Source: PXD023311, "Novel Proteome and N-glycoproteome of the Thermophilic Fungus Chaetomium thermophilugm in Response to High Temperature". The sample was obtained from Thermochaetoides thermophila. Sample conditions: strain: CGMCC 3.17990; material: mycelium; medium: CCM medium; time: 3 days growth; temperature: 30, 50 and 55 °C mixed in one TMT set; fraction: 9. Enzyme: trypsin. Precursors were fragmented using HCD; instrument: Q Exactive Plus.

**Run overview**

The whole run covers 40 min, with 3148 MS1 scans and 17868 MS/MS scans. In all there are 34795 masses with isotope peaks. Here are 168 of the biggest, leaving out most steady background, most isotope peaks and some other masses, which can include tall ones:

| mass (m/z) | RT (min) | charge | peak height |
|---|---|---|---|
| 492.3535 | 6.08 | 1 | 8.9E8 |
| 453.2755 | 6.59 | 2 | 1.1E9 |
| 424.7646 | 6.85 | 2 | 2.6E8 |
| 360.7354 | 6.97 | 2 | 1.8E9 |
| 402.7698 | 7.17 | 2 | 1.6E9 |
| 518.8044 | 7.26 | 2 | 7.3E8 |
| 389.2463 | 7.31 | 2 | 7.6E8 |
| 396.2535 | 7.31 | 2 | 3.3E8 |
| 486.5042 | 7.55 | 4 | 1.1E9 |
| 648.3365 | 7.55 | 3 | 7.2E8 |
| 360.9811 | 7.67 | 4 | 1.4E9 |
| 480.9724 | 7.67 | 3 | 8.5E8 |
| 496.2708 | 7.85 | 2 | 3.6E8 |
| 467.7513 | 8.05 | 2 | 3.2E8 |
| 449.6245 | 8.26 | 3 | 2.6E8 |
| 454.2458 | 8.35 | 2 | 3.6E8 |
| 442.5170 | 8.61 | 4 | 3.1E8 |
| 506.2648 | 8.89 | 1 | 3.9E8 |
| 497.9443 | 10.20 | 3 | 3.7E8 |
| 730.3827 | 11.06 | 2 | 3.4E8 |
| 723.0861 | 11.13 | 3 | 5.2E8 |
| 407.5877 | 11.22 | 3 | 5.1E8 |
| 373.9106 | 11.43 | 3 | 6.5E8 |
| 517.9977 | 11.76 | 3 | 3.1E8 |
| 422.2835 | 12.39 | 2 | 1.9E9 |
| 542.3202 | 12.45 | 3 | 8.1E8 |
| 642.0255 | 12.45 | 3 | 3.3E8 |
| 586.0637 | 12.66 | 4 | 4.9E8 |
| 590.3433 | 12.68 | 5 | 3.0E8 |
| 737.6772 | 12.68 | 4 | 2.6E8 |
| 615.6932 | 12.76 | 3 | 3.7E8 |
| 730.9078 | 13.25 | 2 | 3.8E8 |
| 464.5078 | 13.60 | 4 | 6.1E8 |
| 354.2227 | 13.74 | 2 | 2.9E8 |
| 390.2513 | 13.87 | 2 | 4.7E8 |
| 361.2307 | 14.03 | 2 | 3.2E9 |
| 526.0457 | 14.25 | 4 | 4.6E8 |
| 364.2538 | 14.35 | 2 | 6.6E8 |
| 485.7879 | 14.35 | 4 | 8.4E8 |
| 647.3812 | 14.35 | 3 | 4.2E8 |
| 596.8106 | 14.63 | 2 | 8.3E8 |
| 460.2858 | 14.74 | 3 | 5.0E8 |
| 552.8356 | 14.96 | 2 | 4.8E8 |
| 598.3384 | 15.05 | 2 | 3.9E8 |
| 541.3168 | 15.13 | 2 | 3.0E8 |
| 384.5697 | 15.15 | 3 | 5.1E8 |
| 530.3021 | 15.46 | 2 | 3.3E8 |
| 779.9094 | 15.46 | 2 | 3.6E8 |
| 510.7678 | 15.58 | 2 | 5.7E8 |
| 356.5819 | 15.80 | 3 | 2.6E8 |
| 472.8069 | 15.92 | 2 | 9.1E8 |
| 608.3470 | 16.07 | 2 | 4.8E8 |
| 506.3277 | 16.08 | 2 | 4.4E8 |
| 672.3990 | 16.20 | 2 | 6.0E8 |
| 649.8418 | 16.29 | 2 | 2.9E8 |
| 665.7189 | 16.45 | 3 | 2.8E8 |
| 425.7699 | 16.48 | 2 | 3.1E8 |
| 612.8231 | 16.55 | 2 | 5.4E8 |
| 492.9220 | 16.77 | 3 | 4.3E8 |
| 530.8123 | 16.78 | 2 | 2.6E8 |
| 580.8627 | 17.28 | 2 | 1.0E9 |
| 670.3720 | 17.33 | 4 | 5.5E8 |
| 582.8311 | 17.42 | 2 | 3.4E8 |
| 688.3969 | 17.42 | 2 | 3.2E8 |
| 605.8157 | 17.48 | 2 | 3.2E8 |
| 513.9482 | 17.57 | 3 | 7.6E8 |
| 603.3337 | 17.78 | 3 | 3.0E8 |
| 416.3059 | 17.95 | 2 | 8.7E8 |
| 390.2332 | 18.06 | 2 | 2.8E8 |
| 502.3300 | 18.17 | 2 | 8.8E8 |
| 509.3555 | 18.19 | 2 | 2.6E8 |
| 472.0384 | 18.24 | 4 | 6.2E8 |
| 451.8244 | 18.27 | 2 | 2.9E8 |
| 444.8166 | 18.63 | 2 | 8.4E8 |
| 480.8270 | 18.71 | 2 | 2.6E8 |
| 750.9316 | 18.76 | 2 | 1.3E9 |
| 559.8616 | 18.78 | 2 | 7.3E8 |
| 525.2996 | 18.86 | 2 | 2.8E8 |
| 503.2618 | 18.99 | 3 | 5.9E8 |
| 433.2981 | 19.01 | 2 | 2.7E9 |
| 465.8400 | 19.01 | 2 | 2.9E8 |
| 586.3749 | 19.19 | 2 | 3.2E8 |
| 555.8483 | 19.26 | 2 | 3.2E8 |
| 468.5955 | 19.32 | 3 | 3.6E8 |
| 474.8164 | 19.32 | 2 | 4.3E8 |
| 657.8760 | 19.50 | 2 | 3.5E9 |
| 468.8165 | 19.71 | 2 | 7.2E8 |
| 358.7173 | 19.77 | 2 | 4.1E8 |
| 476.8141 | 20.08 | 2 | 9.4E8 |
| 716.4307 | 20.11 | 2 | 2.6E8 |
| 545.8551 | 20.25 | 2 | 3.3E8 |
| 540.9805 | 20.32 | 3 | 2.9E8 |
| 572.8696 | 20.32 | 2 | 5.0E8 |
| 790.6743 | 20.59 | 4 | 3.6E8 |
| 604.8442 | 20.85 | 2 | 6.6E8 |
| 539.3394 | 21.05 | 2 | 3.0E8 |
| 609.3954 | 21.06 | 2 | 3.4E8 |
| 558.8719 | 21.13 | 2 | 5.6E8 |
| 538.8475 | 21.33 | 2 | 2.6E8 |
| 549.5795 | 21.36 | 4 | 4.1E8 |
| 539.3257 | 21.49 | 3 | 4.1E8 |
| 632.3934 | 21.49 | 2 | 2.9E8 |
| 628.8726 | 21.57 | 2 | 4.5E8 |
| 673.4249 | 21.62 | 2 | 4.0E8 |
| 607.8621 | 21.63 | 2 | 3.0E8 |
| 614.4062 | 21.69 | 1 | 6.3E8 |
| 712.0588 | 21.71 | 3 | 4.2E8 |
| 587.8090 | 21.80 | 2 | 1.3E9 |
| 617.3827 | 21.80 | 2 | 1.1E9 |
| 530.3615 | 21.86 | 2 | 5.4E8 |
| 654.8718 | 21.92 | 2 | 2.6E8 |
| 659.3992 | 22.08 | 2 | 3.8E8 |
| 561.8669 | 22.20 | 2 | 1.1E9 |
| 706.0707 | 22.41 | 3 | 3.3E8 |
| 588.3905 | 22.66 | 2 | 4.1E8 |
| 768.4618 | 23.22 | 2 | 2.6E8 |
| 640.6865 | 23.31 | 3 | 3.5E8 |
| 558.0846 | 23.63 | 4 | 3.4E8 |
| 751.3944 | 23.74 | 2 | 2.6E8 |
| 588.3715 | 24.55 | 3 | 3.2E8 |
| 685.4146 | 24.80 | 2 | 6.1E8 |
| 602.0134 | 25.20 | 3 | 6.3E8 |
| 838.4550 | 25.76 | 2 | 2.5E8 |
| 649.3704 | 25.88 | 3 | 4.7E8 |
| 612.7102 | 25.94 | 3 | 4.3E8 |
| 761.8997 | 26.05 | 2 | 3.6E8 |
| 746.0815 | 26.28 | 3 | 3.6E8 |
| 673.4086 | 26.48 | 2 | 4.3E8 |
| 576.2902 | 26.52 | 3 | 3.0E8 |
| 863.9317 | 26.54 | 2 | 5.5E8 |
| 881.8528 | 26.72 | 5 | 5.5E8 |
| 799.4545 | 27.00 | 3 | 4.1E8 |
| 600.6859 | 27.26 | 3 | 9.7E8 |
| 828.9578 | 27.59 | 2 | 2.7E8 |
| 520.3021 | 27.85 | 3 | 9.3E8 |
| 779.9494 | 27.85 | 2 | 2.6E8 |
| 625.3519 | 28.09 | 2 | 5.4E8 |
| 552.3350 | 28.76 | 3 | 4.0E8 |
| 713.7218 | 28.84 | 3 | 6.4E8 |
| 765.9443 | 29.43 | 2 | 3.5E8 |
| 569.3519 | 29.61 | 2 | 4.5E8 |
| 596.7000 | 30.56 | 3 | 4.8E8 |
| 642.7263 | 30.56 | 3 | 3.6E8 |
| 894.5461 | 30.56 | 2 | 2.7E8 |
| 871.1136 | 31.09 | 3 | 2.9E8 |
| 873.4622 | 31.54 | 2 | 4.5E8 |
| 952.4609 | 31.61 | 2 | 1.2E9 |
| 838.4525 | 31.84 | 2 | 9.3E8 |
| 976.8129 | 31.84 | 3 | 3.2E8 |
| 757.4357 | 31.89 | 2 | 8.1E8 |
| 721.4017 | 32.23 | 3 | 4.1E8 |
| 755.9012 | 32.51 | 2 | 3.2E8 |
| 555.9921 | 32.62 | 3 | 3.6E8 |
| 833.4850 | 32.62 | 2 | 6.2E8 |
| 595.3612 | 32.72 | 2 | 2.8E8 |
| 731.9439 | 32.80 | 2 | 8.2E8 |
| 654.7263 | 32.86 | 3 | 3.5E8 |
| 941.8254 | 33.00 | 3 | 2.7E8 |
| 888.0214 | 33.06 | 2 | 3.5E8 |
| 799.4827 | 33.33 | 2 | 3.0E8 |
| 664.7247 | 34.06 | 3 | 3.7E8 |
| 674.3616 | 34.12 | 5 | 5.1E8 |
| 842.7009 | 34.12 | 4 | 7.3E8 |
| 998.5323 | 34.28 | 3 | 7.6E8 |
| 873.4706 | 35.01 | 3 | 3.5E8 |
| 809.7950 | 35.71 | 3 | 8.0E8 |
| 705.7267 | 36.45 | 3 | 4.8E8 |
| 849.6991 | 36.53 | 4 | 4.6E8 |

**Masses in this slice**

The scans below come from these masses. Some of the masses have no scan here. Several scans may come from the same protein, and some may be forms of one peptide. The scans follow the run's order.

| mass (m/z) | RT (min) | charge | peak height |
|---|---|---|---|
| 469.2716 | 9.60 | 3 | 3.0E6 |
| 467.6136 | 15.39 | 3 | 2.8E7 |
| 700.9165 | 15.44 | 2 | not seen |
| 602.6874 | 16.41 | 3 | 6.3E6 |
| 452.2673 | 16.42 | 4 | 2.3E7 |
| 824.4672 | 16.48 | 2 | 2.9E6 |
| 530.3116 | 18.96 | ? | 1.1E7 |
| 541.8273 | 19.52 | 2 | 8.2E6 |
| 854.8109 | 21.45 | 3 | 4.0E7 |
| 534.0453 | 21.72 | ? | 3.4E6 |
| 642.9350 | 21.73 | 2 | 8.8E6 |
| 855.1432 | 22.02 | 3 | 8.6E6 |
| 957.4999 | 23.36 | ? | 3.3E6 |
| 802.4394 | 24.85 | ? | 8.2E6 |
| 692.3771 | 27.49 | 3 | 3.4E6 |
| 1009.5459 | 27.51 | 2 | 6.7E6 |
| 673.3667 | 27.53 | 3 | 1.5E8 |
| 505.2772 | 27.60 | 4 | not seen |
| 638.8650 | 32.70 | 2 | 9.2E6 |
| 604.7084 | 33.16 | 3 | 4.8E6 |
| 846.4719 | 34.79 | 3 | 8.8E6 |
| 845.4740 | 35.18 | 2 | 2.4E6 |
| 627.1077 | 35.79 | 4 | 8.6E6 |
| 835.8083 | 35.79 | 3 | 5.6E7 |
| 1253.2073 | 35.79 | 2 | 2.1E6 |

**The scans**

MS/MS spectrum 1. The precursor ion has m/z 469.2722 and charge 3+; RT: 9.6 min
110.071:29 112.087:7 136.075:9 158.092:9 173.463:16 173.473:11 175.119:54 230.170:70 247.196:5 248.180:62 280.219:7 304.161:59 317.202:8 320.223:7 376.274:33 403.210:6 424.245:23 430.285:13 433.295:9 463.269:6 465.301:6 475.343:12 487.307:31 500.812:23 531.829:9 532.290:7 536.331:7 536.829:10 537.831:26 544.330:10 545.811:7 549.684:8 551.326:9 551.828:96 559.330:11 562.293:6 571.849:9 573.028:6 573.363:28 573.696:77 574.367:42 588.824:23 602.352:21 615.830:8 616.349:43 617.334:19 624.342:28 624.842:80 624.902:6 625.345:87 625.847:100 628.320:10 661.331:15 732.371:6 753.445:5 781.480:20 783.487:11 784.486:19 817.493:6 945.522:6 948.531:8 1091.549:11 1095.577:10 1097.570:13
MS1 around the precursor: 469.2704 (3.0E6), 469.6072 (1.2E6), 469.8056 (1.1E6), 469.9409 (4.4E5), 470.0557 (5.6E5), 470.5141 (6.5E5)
Putative peptide: [TMT6plex]-SLEGK[TMT6plex]EER - 0.99
Protein: Mitochondrial import inner membrane translocase subunit TIM54 (CTHT_0034980, G0S6N2, Chaetomium thermophilum)
Identified fragments: imm. R-NH3 = 112.087; y(1)-NH3 = 158.092; y(1) = 175.119; tag ion = 230.170; y(2) = 304.161; b(1) = 317.202; y(5)²⁺ = 424.245; b(2) = 430.285; precursor-H2O³⁺ = 463.269; b(5)²⁺ = 487.307; int. EGK[TMT6plex] = 544.330; b(6)²⁺ = 551.828; b(3) = 559.330; b(4) = 616.349

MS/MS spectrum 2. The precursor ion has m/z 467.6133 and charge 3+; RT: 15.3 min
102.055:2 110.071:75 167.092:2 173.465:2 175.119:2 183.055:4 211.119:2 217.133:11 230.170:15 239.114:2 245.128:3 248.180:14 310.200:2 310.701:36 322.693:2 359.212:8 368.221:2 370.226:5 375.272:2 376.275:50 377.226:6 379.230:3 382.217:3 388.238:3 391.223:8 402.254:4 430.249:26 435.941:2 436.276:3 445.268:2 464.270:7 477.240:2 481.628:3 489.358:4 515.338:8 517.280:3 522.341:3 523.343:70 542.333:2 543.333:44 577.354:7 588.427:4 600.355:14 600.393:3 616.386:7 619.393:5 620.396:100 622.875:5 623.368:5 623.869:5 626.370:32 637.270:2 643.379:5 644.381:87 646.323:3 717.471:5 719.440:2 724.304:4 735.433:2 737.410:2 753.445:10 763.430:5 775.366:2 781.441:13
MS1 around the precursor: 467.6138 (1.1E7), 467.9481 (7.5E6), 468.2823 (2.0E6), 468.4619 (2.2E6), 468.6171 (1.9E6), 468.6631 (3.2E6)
Putative peptide: [TMT6plex]-EAITHPFK[TMT6plex] - 0.99
Protein: Integral membrane protein (CTHT_0071310, G0SFL8, Chaetomium thermophilum)
Identified fragments: imm. E = 102.055; imm. H = 110.071; int. TH-CO = 211.119; int. PF-CO = 217.133; tag ion = 230.170; int. TH = 239.114; int. PF = 245.128; y(3)²⁺ = 310.701; b(1) = 359.212; y(1) = 376.275; y(4)²⁺ = 379.230; b(5)-H2O²⁺ = 382.217; b(5)²⁺ = 391.223; a(2) = 402.254; b(2) = 430.249; a(3) = 515.338; y(2) = 523.343; b(3) = 543.333; a(4) = 616.386; y(3) = 620.396; b(4)-H2O = 626.370; b(4) = 644.381; a(5) = 753.445; b(5)-H2O = 763.430; b(5) = 781.441

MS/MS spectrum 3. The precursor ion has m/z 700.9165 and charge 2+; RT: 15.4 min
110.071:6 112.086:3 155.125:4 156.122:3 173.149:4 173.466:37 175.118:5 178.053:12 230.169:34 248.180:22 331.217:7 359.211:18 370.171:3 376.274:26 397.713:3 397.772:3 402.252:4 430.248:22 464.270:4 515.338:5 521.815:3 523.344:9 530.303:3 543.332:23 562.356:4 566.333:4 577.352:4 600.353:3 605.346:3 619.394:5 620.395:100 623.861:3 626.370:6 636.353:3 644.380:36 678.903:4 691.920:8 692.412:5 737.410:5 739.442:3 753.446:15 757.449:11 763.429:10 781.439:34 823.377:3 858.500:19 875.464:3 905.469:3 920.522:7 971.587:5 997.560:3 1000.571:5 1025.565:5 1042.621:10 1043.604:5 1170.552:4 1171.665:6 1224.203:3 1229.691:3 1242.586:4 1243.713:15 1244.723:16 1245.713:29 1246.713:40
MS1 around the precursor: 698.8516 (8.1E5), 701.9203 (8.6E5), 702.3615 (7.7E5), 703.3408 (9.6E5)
Same neutral mass as scan 2, at another charge and at about the same time. Shared peaks include that scan's b(1), b(2), b(3), b(4), b(5), y(1), y(2) and y(3).
Putative peptide: [TMT6plex]-EAITHPFK[TMT6plex] - 0.99
Protein: Integral membrane protein (CTHT_0071310, G0SFL8, Chaetomium thermophilum)
Identified fragments: imm. H = 110.071; tag ion = 230.169; a(1) = 331.217; b(1) = 359.211; y(1) = 376.274; a(2) = 402.252; b(2) = 430.248; a(3) = 515.338; y(7)²⁺ = 521.815; y(2) = 523.344; b(3) = 543.332; y(3) = 620.395; b(4)-H2O = 626.370; b(4) = 644.380; y(4)-H2O = 739.442; a(5) = 753.446; y(4) = 757.449; b(5)-H2O = 763.429; b(5) = 781.439; y(5) = 858.500; y(6) = 971.587; a(7) = 997.560; b(7) = 1025.565; y(7) = 1042.621

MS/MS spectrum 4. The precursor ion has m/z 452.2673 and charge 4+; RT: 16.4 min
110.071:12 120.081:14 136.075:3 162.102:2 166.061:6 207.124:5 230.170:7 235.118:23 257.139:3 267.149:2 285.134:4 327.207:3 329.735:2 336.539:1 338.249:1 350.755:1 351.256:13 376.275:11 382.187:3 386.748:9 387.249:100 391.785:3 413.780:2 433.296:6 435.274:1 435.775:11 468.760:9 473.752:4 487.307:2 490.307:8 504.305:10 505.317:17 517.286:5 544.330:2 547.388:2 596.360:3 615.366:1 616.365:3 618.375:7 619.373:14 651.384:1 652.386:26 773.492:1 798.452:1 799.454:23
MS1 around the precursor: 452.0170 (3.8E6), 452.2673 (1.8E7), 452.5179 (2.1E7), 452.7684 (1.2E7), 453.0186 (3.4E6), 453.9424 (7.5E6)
Putative peptide: [TMT6plex]-AK[TMT6plex]DPHFFEK[TMT6plex] - 0.99
Protein: Carbonic anhydrase (CTHT_0017790, G0S2M7, Chaetomium thermophilum)
Identified fragments: imm. H = 110.071; imm. F = 120.081; int. PH-CO = 207.124; tag ion = 230.170; int. PH = 235.118; int. HF-CO = 257.139; int. HF = 285.134; b(2)²⁺ = 329.735; b(5)³⁺ = 336.539; y(1) = 376.275; int. PHF = 382.187; b(3)²⁺ = 387.249; b(4)²⁺ = 435.775; y(5)²⁺ = 468.760; y(2)-H2O = 487.307; b(5)²⁺ = 504.305; y(2) = 505.317; y(6)²⁺ = 517.286; y(3) = 652.386; b(3) = 773.492; y(4) = 799.454

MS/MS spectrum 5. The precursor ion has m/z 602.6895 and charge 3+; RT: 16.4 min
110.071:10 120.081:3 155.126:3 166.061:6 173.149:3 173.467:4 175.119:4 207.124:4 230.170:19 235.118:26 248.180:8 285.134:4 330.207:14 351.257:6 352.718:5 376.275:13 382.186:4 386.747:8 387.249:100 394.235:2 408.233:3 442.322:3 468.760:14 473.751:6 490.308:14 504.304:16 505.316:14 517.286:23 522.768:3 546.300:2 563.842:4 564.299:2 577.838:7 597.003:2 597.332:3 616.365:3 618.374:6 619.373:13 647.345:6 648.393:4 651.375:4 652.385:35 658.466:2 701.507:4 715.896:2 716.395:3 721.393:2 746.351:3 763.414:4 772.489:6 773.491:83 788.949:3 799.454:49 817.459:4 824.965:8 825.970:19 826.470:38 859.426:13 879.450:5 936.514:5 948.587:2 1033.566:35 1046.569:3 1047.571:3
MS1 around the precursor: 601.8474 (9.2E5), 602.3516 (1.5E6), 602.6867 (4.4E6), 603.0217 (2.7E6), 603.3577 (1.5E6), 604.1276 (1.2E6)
Same neutral mass as scan 4, in a different charge state and at about the same time. Shared peaks include scan 4's b(3)²⁺, b(5)²⁺, y(1), y(2), y(3), y(4), y(5)²⁺ and y(6)²⁺.
Putative peptide: [TMT6plex]-AK[TMT6plex]DPHFFEK[TMT6plex] - 0.99
Protein: Carbonic anhydrase (CTHT_0017790, G0S2M7, Chaetomium thermophilum)
Identified fragments: imm. H = 110.071; imm. F = 120.081; int. PH-CO = 207.124; tag ion = 230.170; int. PH = 235.118; int. HF = 285.134; y(1) = 376.275; int. PHF = 382.186; b(3)²⁺ = 387.249; y(5)²⁺ = 468.760; b(5)²⁺ = 504.304; y(2) = 505.316; y(6)²⁺ = 517.286; b(6)²⁺ = 577.838; b(7)²⁺ = 651.375; y(3) = 652.385; b(2) = 658.466; b(8)²⁺ = 715.896; b(8)²⁺+i = 716.395; b(3) = 773.491; y(4) = 799.454; y(5) = 936.514; y(6) = 1033.566

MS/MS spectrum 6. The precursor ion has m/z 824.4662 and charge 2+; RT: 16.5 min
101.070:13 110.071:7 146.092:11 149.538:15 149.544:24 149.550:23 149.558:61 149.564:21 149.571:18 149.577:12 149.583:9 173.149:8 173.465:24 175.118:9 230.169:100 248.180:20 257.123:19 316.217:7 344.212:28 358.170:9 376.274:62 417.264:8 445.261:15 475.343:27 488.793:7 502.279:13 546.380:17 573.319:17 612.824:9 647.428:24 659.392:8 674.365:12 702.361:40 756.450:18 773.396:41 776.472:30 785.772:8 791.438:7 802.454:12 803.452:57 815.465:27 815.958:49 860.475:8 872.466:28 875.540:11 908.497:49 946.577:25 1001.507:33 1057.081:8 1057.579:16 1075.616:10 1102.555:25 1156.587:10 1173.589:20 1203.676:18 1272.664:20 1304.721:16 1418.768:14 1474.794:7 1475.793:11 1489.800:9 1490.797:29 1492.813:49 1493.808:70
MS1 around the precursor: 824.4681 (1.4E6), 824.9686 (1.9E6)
Putative peptide: [TMT6plex]-NTGAEAVETAVK[TMT6plex] - 0.99
Protein: Ornithine aminotransferase (CTHT_0070940, G0SFI4, Chaetomium thermophilum)
Identified fragments: tag ion = 230.169; a(1) = 316.217; b(1) = 344.212; y(1) = 376.274; a(2) = 417.264; b(2) = 445.261; y(2) = 475.343; b(3) = 502.279; y(3) = 546.380; b(4) = 573.319; y(4) = 647.428; a(5) = 674.365; b(5) = 702.361; b(6) = 773.396; y(5) = 776.472; precursor-H2O²⁺ = 815.465; precursor-NH3²⁺ = 815.958; b(7) = 872.466; y(6) = 875.540; y(7) = 946.577; b(8) = 1001.507; y(8) = 1075.616; b(9) = 1102.555; b(10) = 1173.589; y(10) = 1203.676; b(11) = 1272.664; y(11) = 1304.721

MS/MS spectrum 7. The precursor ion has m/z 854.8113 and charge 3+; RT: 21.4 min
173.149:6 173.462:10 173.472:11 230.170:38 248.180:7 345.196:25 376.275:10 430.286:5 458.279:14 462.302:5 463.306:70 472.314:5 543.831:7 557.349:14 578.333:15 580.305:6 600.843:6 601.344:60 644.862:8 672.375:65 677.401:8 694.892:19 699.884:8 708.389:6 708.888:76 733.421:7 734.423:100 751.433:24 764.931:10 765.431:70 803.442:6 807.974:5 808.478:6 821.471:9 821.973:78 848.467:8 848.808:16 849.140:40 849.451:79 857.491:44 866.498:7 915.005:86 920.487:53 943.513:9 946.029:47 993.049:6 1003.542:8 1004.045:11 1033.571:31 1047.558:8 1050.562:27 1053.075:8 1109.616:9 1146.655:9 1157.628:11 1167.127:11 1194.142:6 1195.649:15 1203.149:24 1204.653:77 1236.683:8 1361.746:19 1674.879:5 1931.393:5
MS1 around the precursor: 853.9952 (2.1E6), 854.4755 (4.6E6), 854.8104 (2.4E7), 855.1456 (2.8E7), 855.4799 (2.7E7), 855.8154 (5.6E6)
Putative peptide: [TMT6plex]-DIVDGK[TMT6plex]DSQILAN[Deamidated]GVDSK[TMT6plex] - 0.99
Protein: Putative ribosomal protein (CTHT_0026460, G0S6J7, Chaetomium thermophilum)
Identified fragments: tag ion = 230.170; b(1) = 345.196; y(1) = 376.275; a(2) = 430.286; b(2) = 458.279; y(2) = 463.306; b(6)²⁺ = 543.831; b(3) = 557.349; y(3) = 578.333; b(7)²⁺ = 601.344; b(8)²⁺ = 644.862; b(4) = 672.375; y(4) = 677.401; b(9)-H2O²⁺ = 699.884; b(9)²⁺ = 708.888; y(5) = 734.423; b(10)²⁺ = 765.431; b(11)²⁺ = 821.973; precursor-H2O³⁺ = 848.808; precursor-NH3³⁺ = 849.140; y(6) = 849.451; b(12)²⁺ = 857.491; b(13)²⁺ = 915.005; y(7) = 920.487; b(14)²⁺ = 943.513; y(14)²⁺ = 946.029; b(15)²⁺ = 993.049; y(15)²⁺ = 1003.542; y(15)²⁺+i = 1004.045; y(8) = 1033.571; b(16)²⁺ = 1050.562; y(16)²⁺ = 1053.075; y(17)²⁺ = 1109.616; y(9) = 1146.655; y(11) = 1361.746

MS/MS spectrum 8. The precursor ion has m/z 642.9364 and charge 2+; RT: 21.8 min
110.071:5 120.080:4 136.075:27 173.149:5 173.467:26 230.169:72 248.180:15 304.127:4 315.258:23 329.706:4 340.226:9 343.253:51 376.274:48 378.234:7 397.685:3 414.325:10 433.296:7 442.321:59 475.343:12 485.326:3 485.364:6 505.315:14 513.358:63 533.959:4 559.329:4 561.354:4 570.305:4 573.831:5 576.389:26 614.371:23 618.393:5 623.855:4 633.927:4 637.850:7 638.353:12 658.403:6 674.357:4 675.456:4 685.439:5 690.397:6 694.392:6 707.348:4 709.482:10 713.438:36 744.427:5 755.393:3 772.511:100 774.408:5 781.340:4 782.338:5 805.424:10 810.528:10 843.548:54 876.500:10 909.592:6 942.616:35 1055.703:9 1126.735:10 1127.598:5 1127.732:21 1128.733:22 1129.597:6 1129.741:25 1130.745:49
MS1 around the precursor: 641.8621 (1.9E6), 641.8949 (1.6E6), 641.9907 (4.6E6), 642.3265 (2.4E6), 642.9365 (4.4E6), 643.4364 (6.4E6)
Putative peptide: [TMT6plex]-LVAPVTVK[TMT6plex] - 0.99
Protein: Peroxisomal adenine nucleotide transporter 1 (CTHT_0027420, G0S748, Chaetomium thermophilum)
Identified fragments: tag ion = 230.169; a(1) = 315.258; b(1) = 343.253; y(1) = 376.274; a(2) = 414.325; b(2) = 442.321; y(2) = 475.343; a(3) = 485.364; b(3) = 513.358; y(3) = 576.389; precursor-H2O²⁺ = 633.927; y(4) = 675.456; b(5) = 709.482; y(5) = 772.511; b(6) = 810.528; y(6) = 843.548; b(7) = 909.592; y(7) = 942.616

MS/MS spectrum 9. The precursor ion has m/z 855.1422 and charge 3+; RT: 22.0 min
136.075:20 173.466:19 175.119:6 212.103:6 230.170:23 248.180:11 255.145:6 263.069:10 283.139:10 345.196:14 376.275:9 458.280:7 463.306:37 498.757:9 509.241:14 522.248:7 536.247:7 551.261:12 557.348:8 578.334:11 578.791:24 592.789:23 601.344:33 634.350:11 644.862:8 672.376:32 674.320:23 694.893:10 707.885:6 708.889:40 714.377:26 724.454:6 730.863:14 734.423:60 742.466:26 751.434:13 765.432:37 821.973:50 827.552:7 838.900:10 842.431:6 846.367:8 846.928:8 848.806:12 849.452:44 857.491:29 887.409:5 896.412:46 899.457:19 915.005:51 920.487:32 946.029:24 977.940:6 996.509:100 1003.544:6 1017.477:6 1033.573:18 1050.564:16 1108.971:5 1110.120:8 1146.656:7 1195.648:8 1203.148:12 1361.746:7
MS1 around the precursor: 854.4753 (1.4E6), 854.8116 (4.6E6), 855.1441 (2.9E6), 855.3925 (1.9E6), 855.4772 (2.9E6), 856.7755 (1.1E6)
Putative peptide: [TMT6plex]-DIVDGK[TMT6plex]DSQILAN[Deamidated]GVDSK[TMT6plex] picked at isotope +1 - 0.90
Protein: Putative ribosomal protein (CTHT_0026460, G0S6J7, Chaetomium thermophilum)
Identified fragments: tag ion = 230.170; b(1) = 345.196; y(1) = 376.275; b(2) = 458.280; y(2) = 463.306; b(3) = 557.348; y(3) = 578.334; b(7)²⁺ = 601.344; b(8)²⁺ = 644.862; b(4) = 672.376; b(9)²⁺ = 708.889; y(5) = 734.423; b(10)²⁺ = 765.432; b(11)²⁺ = 821.973; precursor-H2O³⁺ = 848.806; y(6) = 849.452; b(12)²⁺ = 857.491; b(13)²⁺ = 915.005; y(7) = 920.487; y(14)²⁺ = 946.029; y(15)²⁺ = 1003.544; y(8) = 1033.573; b(16)²⁺ = 1050.564; y(9) = 1146.656; y(11) = 1361.746

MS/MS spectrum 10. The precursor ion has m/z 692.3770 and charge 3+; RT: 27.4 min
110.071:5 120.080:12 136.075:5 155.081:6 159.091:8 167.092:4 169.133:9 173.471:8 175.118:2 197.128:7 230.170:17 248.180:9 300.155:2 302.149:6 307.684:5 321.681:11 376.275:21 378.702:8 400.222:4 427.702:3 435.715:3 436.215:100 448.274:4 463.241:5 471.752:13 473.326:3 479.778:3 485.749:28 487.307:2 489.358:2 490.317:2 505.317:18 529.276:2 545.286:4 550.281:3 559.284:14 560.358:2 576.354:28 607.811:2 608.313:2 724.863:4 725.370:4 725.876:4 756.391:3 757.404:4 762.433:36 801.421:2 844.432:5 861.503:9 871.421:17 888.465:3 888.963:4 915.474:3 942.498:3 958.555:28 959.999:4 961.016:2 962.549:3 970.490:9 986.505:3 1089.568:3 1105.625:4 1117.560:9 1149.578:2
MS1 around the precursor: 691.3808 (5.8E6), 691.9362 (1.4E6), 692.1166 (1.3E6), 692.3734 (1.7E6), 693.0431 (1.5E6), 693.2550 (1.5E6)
Putative peptide: [TMT6plex]-AFH[Carbamidomethyl]NDVFPVWAEK[TMT6plex] - 0.90
Protein: Ornithine aminotransferase (CTHT_0070940, G0SFI4, Chaetomium thermophilum)
Identified fragments: imm. H = 110.071; imm. F = 120.080; imm. W = 159.091; int. PV-CO = 169.133; int. PV = 197.128; tag ion = 230.170; b(3)²⁺ = 321.681; y(1) = 376.275; b(4)²⁺ = 378.702; b(5)-NH3²⁺ = 427.702; b(5)²⁺ = 436.215; b(2) = 448.274; y(6)²⁺ = 479.778; b(6)²⁺ = 485.749; y(2)-H2O = 487.307; y(2) = 505.317; b(7)-H2O²⁺ = 550.281; b(7)²⁺ = 559.284; y(3) = 576.354; b(8)²⁺ = 607.811; b(8)²⁺+i = 608.313; b(4) = 756.391; y(4) = 762.433; y(5) = 861.503; b(5) = 871.421; a(6) = 942.498; y(6) = 958.555; b(6) = 970.490; a(7) = 1089.568; y(7) = 1105.625; b(7) = 1117.560

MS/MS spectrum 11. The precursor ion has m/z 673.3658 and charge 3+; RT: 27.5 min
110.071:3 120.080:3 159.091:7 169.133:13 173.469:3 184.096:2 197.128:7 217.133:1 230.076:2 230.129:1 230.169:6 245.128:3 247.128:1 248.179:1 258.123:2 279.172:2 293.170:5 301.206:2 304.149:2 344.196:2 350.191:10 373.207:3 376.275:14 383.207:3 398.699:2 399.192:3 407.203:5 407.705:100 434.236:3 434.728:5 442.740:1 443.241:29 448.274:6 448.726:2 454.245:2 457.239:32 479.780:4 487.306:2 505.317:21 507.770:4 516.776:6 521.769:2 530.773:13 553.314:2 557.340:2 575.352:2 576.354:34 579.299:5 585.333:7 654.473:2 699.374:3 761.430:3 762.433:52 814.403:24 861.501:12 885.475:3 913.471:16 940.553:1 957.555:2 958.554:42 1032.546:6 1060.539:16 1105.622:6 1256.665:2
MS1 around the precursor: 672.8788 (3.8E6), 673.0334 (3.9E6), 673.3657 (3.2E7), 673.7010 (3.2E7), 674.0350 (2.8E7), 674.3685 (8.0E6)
Compared with scan 10, the neutral mass is about 57.03 Da lighter. Shared peaks include scan 10's y(1), y(2), y(3), y(4), y(5), y(6), y(6)²⁺ and y(7). Moved by the same mass, divided by the ion's charge: scan 10's b(3)²⁺ to 293.170, b(4) to 699.374, b(4)²⁺ to 350.191, b(5) to 814.403, b(5)²⁺ to 407.705.
Putative peptide: [TMT6plex]-AFHNDVFPVWAEK[TMT6plex] - 0.99
Protein: Ornithine aminotransferase (CTHT_0070940, G0SFI4, Chaetomium thermophilum)
Identified fragments: imm. H = 110.071; imm. F = 120.080; imm. W = 159.091; int. PV-CO = 169.133; int. PV = 197.128; int. FP-CO = 217.133; int. ND = 230.076; int. WA-CO = 230.129; tag ion = 230.169; int. FP = 245.128; int. WA = 258.123; b(3)²⁺ = 293.170; b(1) = 301.206; int. VFP = 344.196; b(4)²⁺ = 350.191; y(4)-NH3²⁺ = 373.207; y(1) = 376.275; int. PVW = 383.207; b(5)-H2O²⁺ = 398.699; b(5)-NH3²⁺ = 399.192; b(5)²⁺ = 407.705; b(2) = 448.274; b(6)-NH3²⁺ = 448.726; int. PVWA = 454.245; b(6)²⁺ = 457.239; y(6)²⁺ = 479.780; y(2)-H2O = 487.306; y(2) = 505.317; b(7)-H2O²⁺ = 521.769; b(7)²⁺ = 530.773; y(7)²⁺ = 553.314; a(3) = 557.340; y(3) = 576.354; b(8)²⁺ = 579.299; b(3) = 585.333; b(4) = 699.374; y(4) = 762.433; b(5) = 814.403; y(5) = 861.501; a(6) = 885.475; b(6) = 913.471; y(6) = 958.554; a(7) = 1032.546; b(7) = 1060.539; y(7) = 1105.622; b(9) = 1256.665

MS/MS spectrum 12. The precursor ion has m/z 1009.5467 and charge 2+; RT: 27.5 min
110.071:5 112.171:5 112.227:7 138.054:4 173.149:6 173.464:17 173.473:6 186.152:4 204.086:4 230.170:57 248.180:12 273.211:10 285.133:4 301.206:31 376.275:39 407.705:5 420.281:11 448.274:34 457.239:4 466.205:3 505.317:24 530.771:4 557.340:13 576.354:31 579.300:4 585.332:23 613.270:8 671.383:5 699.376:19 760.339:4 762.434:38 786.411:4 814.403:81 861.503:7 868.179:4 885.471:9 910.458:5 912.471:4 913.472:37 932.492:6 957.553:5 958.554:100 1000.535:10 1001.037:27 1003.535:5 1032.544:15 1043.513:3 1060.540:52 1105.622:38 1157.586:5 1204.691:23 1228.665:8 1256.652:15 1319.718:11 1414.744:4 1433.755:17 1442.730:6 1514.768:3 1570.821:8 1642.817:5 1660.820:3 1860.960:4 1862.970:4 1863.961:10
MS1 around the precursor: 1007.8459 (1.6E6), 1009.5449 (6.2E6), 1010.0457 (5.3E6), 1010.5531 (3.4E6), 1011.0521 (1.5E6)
The same neutral mass as scan 11, in a different charge state and at about the same time. Shared peaks include that scan's b(9), y(1), y(2), y(3), y(4), y(5), y(6) and y(7).
Putative peptide: [TMT6plex]-AFHNDVFPVWAEK[TMT6plex] - 0.99
Protein: Ornithine aminotransferase (CTHT_0070940, G0SFI4, Chaetomium thermophilum)
Identified fragments: imm. H = 110.071; tag ion = 230.170; a(1) = 273.211; int. FH = 285.133; b(1) = 301.206; y(1) = 376.275; a(2) = 420.281; b(2) = 448.274; b(6)²⁺ = 457.239; int. HNDV = 466.205; y(2) = 505.317; b(7)²⁺ = 530.771; a(3) = 557.340; y(3) = 576.354; b(8)²⁺ = 579.300; b(3) = 585.332; a(4) = 671.383; b(4) = 699.376; y(4) = 762.434; a(5) = 786.411; b(5) = 814.403; y(5) = 861.503; a(6) = 885.471; b(6) = 913.472; y(6) = 958.554; precursor-H2O²⁺ = 1000.535; precursor-NH3²⁺ = 1001.037; a(7) = 1032.544; b(7)-NH3 = 1043.513; b(7) = 1060.540; y(7) = 1105.622; b(8) = 1157.586; y(8) = 1204.691; a(9) = 1228.665; b(9) = 1256.652; y(9) = 1319.718; a(10) = 1414.744; y(10) = 1433.755; b(10) = 1442.730; y(11) = 1570.821; b(12) = 1642.817

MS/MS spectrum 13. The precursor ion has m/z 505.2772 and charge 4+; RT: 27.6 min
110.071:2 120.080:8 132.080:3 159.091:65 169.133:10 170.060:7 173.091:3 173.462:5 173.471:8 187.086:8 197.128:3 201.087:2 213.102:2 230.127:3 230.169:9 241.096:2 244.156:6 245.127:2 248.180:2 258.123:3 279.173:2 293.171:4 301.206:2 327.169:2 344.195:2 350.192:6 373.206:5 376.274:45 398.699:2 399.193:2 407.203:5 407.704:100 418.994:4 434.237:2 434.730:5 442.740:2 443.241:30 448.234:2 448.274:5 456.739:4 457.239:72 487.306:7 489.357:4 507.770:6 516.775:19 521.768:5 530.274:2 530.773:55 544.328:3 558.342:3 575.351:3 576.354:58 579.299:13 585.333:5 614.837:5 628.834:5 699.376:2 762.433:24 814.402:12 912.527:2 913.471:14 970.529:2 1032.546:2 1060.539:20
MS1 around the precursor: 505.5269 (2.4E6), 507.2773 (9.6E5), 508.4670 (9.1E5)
Same neutral mass as scan 12, in a different charge state and at about the same time. The peaks in common include that scan's b(6), b(6)²⁺, b(7), b(7)²⁺, b(8)²⁺, y(1), y(3) and y(4).
Putative peptide: [TMT6plex]-AFHNDVFPVWAEK[TMT6plex] - 0.99
Protein: Ornithine aminotransferase (CTHT_0070940, G0SFI4, Chaetomium thermophilum)
Identified fragments: imm. H = 110.071; imm. F = 120.080; imm. W = 159.091; int. PV-CO = 169.133; int. AE-CO = 173.091; int. PV = 197.128; int. AE = 201.087; int. WA-CO = 230.127; tag ion = 230.169; y(2)-H2O²⁺ = 244.156; int. FP = 245.127; int. WA = 258.123; b(3)²⁺ = 293.171; b(1) = 301.206; int. VFP = 344.195; b(4)²⁺ = 350.192; y(4)-NH3²⁺ = 373.206; y(1) = 376.274; b(5)-H2O²⁺ = 398.699; b(5)-NH3²⁺ = 399.193; b(5)²⁺ = 407.704; b(6)-H2O²⁺ = 448.234; b(2) = 448.274; b(6)²⁺ = 457.239; y(2)-H2O = 487.306; b(7)-H2O²⁺ = 521.768; int. FPVW = 530.274; b(7)²⁺ = 530.773; y(3)-H2O = 558.342; y(3) = 576.354; b(8)²⁺ = 579.299; b(3) = 585.333; b(9)²⁺ = 628.834; b(4) = 699.376; y(4) = 762.433; b(5) = 814.402; b(6) = 913.471; a(7) = 1032.546; b(7) = 1060.539

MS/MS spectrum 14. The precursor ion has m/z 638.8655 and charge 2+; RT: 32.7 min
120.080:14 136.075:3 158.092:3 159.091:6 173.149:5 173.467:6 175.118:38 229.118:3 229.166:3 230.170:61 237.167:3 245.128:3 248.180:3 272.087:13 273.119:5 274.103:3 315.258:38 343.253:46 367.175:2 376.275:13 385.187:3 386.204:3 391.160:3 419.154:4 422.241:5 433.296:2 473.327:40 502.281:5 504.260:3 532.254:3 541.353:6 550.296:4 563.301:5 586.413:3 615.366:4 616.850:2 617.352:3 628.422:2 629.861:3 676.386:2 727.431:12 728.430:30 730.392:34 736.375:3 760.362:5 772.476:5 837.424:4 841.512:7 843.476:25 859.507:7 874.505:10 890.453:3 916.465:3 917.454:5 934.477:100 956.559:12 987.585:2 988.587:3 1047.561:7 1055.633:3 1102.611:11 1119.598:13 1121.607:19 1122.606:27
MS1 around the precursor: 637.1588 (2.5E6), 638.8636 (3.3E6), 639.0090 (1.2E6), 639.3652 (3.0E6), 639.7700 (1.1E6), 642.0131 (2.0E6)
Putative peptide: [TMT6plex]-IPTWFLN[Deamidated]R - 0.99
Protein: Putative ribosomal protein (CTHT_0026460, G0S6J7, Chaetomium thermophilum)
Identified fragments: imm. F = 120.080; y(1)-NH3 = 158.092; imm. W = 159.091; y(1) = 175.118; int. LN[Deamidated] = 229.118; tag ion = 230.170; y(2)-NH3 = 273.119; a(1) = 315.258; b(1) = 343.253; int. PTW-H2O = 367.175; int. PTW = 385.187; y(3)-NH3 = 386.204; int. PTWF = 532.254; b(3) = 541.353; y(4) = 550.296; precursor-H2O²⁺ = 629.861; b(4) = 727.431; y(5) = 736.375; int. PTWFLN[Deamidated] = 760.362; y(6) = 837.424; b(5) = 874.505; y(7)-H2O = 916.465; y(7)-NH3 = 917.454; y(7) = 934.477; b(6) = 987.585; b(6)+i = 988.587; b(7) = 1102.611

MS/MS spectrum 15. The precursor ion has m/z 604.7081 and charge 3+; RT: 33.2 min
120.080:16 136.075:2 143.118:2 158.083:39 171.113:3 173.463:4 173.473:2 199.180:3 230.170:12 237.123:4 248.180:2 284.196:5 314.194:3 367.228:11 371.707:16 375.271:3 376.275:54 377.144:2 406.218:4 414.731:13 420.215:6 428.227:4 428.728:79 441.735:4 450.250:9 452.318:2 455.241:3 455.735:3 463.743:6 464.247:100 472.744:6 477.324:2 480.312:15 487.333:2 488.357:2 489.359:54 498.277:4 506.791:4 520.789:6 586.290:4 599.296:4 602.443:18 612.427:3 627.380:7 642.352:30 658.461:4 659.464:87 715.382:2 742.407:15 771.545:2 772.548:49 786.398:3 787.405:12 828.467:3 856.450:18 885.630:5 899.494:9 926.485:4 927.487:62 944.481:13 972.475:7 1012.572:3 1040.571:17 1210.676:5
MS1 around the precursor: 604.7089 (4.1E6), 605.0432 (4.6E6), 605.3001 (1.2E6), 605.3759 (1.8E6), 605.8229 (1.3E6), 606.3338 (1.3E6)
Putative peptide: [TMT6plex]-HIFDNAILGLLK[TMT6plex] - 0.99
Protein: ATP-binding cassette transporter protein YOR1-like protein (CTHT_0062200, G0SE28, Chaetomium thermophilum)
Identified fragments: imm. F = 120.080; int. LG-CO = 143.118; int. LG = 171.113; tag ion = 230.170; int. ILG = 284.196; b(3)²⁺ = 314.194; b(1) = 367.228; b(4)²⁺ = 371.707; y(1) = 376.275; int. FDN = 377.144; b(5)-NH3²⁺ = 420.215; b(5)²⁺ = 428.728; a(2) = 452.318; b(6)-H2O²⁺ = 455.241; b(6)-NH3²⁺ = 455.735; b(6)²⁺ = 464.247; b(2) = 480.312; y(2) = 489.359; b(7)²⁺ = 520.789; y(3) = 602.443; b(3) = 627.380; y(4) = 659.464; b(4) = 742.407; y(5) = 772.548; b(5) = 856.450; y(6) = 885.630; a(6) = 899.494; b(6) = 927.487; a(7) = 1012.572; b(7) = 1040.571; b(9) = 1210.676

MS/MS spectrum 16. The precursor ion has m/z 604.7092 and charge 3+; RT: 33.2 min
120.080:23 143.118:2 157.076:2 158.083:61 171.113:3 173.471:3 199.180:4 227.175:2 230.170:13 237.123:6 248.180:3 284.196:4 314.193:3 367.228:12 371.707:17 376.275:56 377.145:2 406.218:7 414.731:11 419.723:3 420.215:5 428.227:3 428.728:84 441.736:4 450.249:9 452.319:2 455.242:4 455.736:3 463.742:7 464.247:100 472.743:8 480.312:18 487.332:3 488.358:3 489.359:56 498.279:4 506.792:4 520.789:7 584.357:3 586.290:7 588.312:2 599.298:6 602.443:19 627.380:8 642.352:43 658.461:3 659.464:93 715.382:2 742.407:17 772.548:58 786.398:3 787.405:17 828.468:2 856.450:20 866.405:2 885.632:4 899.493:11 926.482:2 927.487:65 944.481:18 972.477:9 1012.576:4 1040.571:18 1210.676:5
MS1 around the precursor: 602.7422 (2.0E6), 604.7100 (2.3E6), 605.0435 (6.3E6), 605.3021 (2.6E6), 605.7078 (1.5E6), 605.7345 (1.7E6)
Same precursor as scan 15 and at about the same time. The peaks in common include that scan's b(7)²⁺, b(9), y(1), y(2), y(3), y(4), y(5) and y(6).
Putative peptide: [TMT6plex]-HIFDNAILGLLK[TMT6plex] - 0.99
Protein: ATP-binding cassette transporter protein YOR1-like protein (CTHT_0062200, G0SE28, Chaetomium thermophilum)
Identified fragments: imm. F = 120.080; int. LG-CO = 143.118; int. LG = 171.113; int. IL-CO = 199.180; int. IL = 227.175; tag ion = 230.170; int. ILG = 284.196; b(3)²⁺ = 314.193; b(1) = 367.228; b(4)²⁺ = 371.707; y(1) = 376.275; int. FDN = 377.145; b(5)-H2O²⁺ = 419.723; b(5)-NH3²⁺ = 420.215; b(5)²⁺ = 428.728; a(2) = 452.319; b(6)-H2O²⁺ = 455.242; b(6)-NH3²⁺ = 455.736; b(6)²⁺ = 464.247; b(2) = 480.312; y(2) = 489.359; b(7)²⁺ = 520.789; y(3) = 602.443; b(3) = 627.380; y(4) = 659.464; b(4) = 742.407; y(5) = 772.548; b(5) = 856.450; y(6) = 885.632; a(6) = 899.493; b(6) = 927.487; a(7) = 1012.576; b(7) = 1040.571; b(9) = 1210.676

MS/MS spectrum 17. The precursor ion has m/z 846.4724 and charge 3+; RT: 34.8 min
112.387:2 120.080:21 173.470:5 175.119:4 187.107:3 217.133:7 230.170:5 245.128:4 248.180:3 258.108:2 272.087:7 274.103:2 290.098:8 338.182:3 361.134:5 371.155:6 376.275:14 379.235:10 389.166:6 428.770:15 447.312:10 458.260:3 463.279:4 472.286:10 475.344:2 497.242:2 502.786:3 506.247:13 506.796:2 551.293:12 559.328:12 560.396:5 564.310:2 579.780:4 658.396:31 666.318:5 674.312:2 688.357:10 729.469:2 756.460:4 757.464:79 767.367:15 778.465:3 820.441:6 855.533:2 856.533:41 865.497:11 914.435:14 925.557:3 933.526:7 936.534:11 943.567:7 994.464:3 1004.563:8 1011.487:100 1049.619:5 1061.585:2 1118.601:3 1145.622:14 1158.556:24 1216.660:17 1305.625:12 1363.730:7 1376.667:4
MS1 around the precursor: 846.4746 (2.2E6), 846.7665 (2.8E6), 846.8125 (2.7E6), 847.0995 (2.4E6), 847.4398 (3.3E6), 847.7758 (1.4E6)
Putative peptide: [TMT6plex]-M[Oxidation]LTAGTLAGGQELLASW[Dioxidation]LAK[TMT6plex] - 0.40
Protein: Integral membrane protein (CTHT_0071310, G0SFL8, Chaetomium thermophilum), if the peptide is right
Identified fragments: tag ion = 230.170; y(1) = 376.275; y(2) = 447.312; y(3) = 560.396; y(4) = 778.465; b(6) = 820.441; y(5) = 865.497; b(7) = 933.526; y(6) = 936.534; b(8) = 1004.563; y(7) = 1049.619; b(9) = 1061.585; b(10) = 1118.601

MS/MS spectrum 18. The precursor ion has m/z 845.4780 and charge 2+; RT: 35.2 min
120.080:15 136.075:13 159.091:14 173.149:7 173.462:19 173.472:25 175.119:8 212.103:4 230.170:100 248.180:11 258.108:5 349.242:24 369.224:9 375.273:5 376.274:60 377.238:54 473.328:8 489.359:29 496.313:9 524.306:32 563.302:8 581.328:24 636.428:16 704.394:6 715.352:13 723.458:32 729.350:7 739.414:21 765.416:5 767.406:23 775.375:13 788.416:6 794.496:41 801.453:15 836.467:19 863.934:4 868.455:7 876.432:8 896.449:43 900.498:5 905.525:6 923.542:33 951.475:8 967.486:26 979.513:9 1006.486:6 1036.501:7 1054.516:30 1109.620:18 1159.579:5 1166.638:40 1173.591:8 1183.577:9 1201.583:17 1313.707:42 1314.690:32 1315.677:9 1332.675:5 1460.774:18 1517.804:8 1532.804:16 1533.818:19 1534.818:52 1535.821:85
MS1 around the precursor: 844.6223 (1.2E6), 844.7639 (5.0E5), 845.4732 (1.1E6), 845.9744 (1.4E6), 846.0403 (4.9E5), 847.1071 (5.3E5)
Putative peptide: [TMT6plex]-FFGWEASFLK[TMT6plex] - 0.90
Protein: ATP-binding cassette transporter protein YOR1-like protein (CTHT_0062200, G0SE28, Chaetomium thermophilum)
Identified fragments: imm. F = 120.080; imm. W = 159.091; tag ion = 230.170; a(1) = 349.242; y(1) = 376.274; b(1) = 377.238; y(2) = 489.359; a(2) = 496.313; b(2) = 524.306; b(3) = 581.328; y(3) = 636.428; y(4) = 723.458; a(4) = 739.414; b(4) = 767.406; y(5) = 794.496; precursor-H2O²⁺ = 836.467; a(5) = 868.455; b(5) = 896.449; y(6)-H2O = 905.525; y(6) = 923.542; b(6) = 967.486; b(7)-H2O = 1036.501; b(7) = 1054.516; y(7) = 1109.620; y(8) = 1166.638; a(8) = 1173.591; b(8)-H2O = 1183.577; b(8) = 1201.583; y(9) = 1313.707

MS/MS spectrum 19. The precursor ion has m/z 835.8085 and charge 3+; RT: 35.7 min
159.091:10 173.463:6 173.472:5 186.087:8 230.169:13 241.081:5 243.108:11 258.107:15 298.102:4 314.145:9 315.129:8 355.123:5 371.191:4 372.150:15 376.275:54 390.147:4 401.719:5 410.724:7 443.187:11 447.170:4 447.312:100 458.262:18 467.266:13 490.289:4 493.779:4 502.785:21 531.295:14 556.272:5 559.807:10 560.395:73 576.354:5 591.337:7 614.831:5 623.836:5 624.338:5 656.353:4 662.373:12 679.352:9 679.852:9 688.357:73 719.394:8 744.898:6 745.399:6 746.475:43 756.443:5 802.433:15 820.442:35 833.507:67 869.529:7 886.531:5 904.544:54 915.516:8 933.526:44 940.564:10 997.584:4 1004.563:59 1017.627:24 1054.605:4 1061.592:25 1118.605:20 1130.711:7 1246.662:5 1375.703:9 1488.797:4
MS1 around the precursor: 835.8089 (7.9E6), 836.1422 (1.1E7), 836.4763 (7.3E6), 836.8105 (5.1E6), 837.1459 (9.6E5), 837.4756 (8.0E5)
Putative peptide: [TMT6plex]-M[Oxidation]LTAGTLAGGQELLASWLAK[TMT6plex] - 0.99
Protein: Integral membrane protein (CTHT_0071310, G0SFL8, Chaetomium thermophilum)
Identified fragments: imm. W = 159.091; int. GQ = 186.087; tag ion = 230.169; int. GGQ = 243.108; int. QE = 258.107; int. AGGQ = 314.145; int. GQE = 315.129; int. QEL = 371.191; int. GGQE = 372.150; y(1) = 376.275; y(2) = 447.312; b(2) = 490.289; y(3) = 560.395; b(3) = 591.337; b(4) = 662.373; b(5) = 719.394; y(4) = 746.475; b(6)-CH4SO = 756.443; b(6)-H2O = 802.433; b(6) = 820.442; y(5) = 833.507; b(7)-CH4SO = 869.529; y(6)-H2O = 886.531; y(6) = 904.544; b(7)-H2O = 915.516; b(7) = 933.526; b(8)-CH4SO = 940.564; b(9)-CH4SO = 997.584; b(8) = 1004.563; y(7) = 1017.627; b(10)-CH4SO = 1054.605; b(9) = 1061.592; b(10) = 1118.605; y(8) = 1130.711; b(11) = 1246.662; b(12) = 1375.703; b(13) = 1488.797

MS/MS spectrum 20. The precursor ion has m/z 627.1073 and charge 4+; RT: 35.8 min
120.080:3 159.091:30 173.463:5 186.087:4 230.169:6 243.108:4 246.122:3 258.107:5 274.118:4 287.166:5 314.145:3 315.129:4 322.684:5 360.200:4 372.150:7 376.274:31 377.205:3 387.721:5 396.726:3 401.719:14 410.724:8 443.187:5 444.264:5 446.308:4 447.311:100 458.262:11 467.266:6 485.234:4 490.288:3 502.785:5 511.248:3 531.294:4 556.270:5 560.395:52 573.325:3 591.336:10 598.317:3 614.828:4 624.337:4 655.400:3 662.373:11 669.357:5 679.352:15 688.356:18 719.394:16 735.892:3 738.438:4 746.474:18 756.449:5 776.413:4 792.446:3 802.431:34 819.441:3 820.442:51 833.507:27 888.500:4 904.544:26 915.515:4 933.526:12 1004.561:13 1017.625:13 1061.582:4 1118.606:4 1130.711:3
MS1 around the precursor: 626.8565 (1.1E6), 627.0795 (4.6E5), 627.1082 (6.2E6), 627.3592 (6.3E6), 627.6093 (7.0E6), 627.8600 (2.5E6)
The same neutral mass as scan 19, in a different charge state and at about the same time. Recurring here: scan 19's y(1), y(2), y(3), y(4), y(5), y(6), y(7) and y(8).
Putative peptide: [TMT6plex]-M[Oxidation]LTAGTLAGGQELLASWLAK[TMT6plex] - 0.99
Protein: Integral membrane protein (CTHT_0071310, G0SFL8, Chaetomium thermophilum)
Identified fragments: imm. W = 159.091; int. GQ = 186.087; tag ion = 230.169; int. GGQ = 243.108; int. SW-CO = 246.122; int. QE = 258.107; int. SW = 274.118; int. AGGQ = 314.145; int. GQE = 315.129; int. GGQE = 372.150; y(1) = 376.274; b(1) = 377.205; y(6)-NH3²⁺ = 444.264; y(2) = 447.311; b(2) = 490.288; y(3) = 560.395; b(3)-H2O = 573.325; b(3) = 591.336; b(5)-CH4SO = 655.400; b(4) = 662.373; b(5) = 719.394; y(4) = 746.474; b(6)-CH4SO = 756.449; a(6) = 792.446; b(6)-H2O = 802.431; b(6) = 820.442; y(5) = 833.507; y(6) = 904.544; b(7)-H2O = 915.515; b(7) = 933.526; b(8) = 1004.561; y(7) = 1017.625; b(9) = 1061.582; b(10) = 1118.606; y(8) = 1130.711

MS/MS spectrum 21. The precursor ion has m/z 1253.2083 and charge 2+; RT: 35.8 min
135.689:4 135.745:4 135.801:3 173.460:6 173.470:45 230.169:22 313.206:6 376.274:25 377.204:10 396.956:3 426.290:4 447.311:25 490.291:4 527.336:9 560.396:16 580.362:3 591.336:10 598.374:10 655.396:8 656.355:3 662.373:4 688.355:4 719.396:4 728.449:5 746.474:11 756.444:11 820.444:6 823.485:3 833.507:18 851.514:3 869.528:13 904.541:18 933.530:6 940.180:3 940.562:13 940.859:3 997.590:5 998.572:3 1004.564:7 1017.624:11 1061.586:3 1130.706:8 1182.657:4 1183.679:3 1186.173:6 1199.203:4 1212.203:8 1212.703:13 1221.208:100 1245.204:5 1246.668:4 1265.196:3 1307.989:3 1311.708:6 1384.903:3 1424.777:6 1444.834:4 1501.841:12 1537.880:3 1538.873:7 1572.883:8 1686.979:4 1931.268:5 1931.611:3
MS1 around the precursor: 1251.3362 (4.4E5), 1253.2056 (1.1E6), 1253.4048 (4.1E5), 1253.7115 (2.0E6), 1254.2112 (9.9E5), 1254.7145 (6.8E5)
The same neutral mass as scan 19, at another charge and at about the same time. The peaks in common include scan 19's y(1), y(2), y(3), y(4), y(5), y(6), y(7) and y(8).
Putative peptide: [TMT6plex]-M[Oxidation]LTAGTLAGGQELLASWLAK[TMT6plex] - 0.99
Protein: Integral membrane protein (CTHT_0071310, G0SFL8, Chaetomium thermophilum)
Identified fragments: tag ion = 230.169; y(1) = 376.274; b(1) = 377.204; b(2)-CH4SO = 426.290; y(2) = 447.311; b(2) = 490.291; b(3)-CH4SO = 527.336; y(3) = 560.396; b(3) = 591.336; b(4)-CH4SO = 598.374; b(5)-CH4SO = 655.396; b(4) = 662.373; b(5) = 719.396; y(4) = 746.474; b(6)-CH4SO = 756.444; b(6) = 820.444; y(5) = 833.507; b(7)-CH4SO = 869.528; y(6) = 904.541; b(7) = 933.530; b(8)-CH4SO = 940.562; b(9)-CH4SO = 997.590; b(8) = 1004.564; y(7) = 1017.624; b(9) = 1061.586; y(8) = 1130.706; precursor-CH4SO²⁺ = 1221.208; b(11) = 1246.668; b(12)-CH4SO = 1311.708; y(11) = 1444.834; y(12) = 1501.841; b(14)-CH4SO = 1537.880; y(13) = 1572.883

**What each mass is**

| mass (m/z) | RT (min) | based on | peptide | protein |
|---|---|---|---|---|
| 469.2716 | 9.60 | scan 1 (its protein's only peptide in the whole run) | [TMT6plex]-SLEGK[TMT6plex]EER | Mitochondrial import inner membrane translocase subunit TIM54 (G0S6N2) (rests on one peptide) |
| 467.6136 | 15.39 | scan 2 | [TMT6plex]-EAITHPFK[TMT6plex] | Integral membrane protein (G0SFL8) |
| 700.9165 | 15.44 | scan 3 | [TMT6plex]-EAITHPFK[TMT6plex] | Integral membrane protein (G0SFL8) |
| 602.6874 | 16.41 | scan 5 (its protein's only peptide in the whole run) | [TMT6plex]-AK[TMT6plex]DPHFFEK[TMT6plex] | Carbonic anhydrase (G0S2M7) (rests on one peptide) |
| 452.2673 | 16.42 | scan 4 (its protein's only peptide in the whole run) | [TMT6plex]-AK[TMT6plex]DPHFFEK[TMT6plex] | Carbonic anhydrase (G0S2M7) (rests on one peptide) |
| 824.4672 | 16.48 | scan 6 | [TMT6plex]-NTGAEAVETAVK[TMT6plex] | Ornithine aminotransferase (G0SFI4) |
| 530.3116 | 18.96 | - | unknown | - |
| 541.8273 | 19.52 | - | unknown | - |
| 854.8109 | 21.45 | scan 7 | [TMT6plex]-DIVDGK[TMT6plex]DSQILAN[Deamidated]GVDSK[TMT6plex] | Putative ribosomal protein (G0S6J7) |
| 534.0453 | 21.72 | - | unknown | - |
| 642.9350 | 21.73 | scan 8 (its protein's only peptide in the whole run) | [TMT6plex]-LVAPVTVK[TMT6plex] | Peroxisomal adenine nucleotide transporter 1 (G0S748) (rests on one peptide) |
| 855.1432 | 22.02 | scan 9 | [TMT6plex]-DIVDGK[TMT6plex]DSQILAN[Deamidated]GVDSK[TMT6plex] picked at isotope +1 | Putative ribosomal protein (G0S6J7) |
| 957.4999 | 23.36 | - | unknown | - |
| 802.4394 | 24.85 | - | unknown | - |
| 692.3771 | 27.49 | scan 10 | [TMT6plex]-AFH[Carbamidomethyl]NDVFPVWAEK[TMT6plex] | Ornithine aminotransferase (G0SFI4) |
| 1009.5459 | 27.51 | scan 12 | [TMT6plex]-AFHNDVFPVWAEK[TMT6plex] | Ornithine aminotransferase (G0SFI4) |
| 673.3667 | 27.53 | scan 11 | [TMT6plex]-AFHNDVFPVWAEK[TMT6plex] | Ornithine aminotransferase (G0SFI4) |
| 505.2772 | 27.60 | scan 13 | [TMT6plex]-AFHNDVFPVWAEK[TMT6plex] | Ornithine aminotransferase (G0SFI4) |
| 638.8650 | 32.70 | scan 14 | [TMT6plex]-IPTWFLN[Deamidated]R | Putative ribosomal protein (G0S6J7) |
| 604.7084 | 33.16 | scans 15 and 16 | [TMT6plex]-HIFDNAILGLLK[TMT6plex] | ATP-binding cassette transporter protein YOR1-like protein (G0SE28) |
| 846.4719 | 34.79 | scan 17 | [TMT6plex]-M[Oxidation]LTAGTLAGGQELLASW[Dioxidation]LAK[TMT6plex] (only a guess) | Integral membrane protein (G0SFL8), if the peptide is right |
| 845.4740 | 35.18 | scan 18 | [TMT6plex]-FFGWEASFLK[TMT6plex] | ATP-binding cassette transporter protein YOR1-like protein (G0SE28) |
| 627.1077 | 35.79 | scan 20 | [TMT6plex]-M[Oxidation]LTAGTLAGGQELLASWLAK[TMT6plex] | Integral membrane protein (G0SFL8) |
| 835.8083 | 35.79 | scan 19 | [TMT6plex]-M[Oxidation]LTAGTLAGGQELLASWLAK[TMT6plex] | Integral membrane protein (G0SFL8) |
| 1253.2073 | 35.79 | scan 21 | [TMT6plex]-M[Oxidation]LTAGTLAGGQELLASWLAK[TMT6plex] | Integral membrane protein (G0SFL8) |

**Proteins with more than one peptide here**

- Scans 2, 3, 19, 20 and 21: 2 peptides of Integral membrane protein (CTHT_0071310, G0SFL8, Chaetomium thermophilum). These scans cover residues 45-52 and 137-156 of its 359 residues. Scan 17 may belong here too.
- Scans 6, 10, 11, 12 and 13: 2 peptides of Ornithine aminotransferase (CTHT_0070940, G0SFI4, Chaetomium thermophilum). These scans cover residues 101-113 and 127-138 of its 447 residues.
- Scans 7, 9 and 14: 2 peptides of Putative ribosomal protein (CTHT_0026460, G0S6J7, Chaetomium thermophilum). These scans cover residues 81-88 and 91-108 of its 156 residues.
- Scans 15, 16 and 18: 2 peptides of ATP-binding cassette transporter protein YOR1-like protein (CTHT_0062200, G0SE28, Chaetomium thermophilum). These scans cover residues 403-412 and 733-744 of its 1449 residues.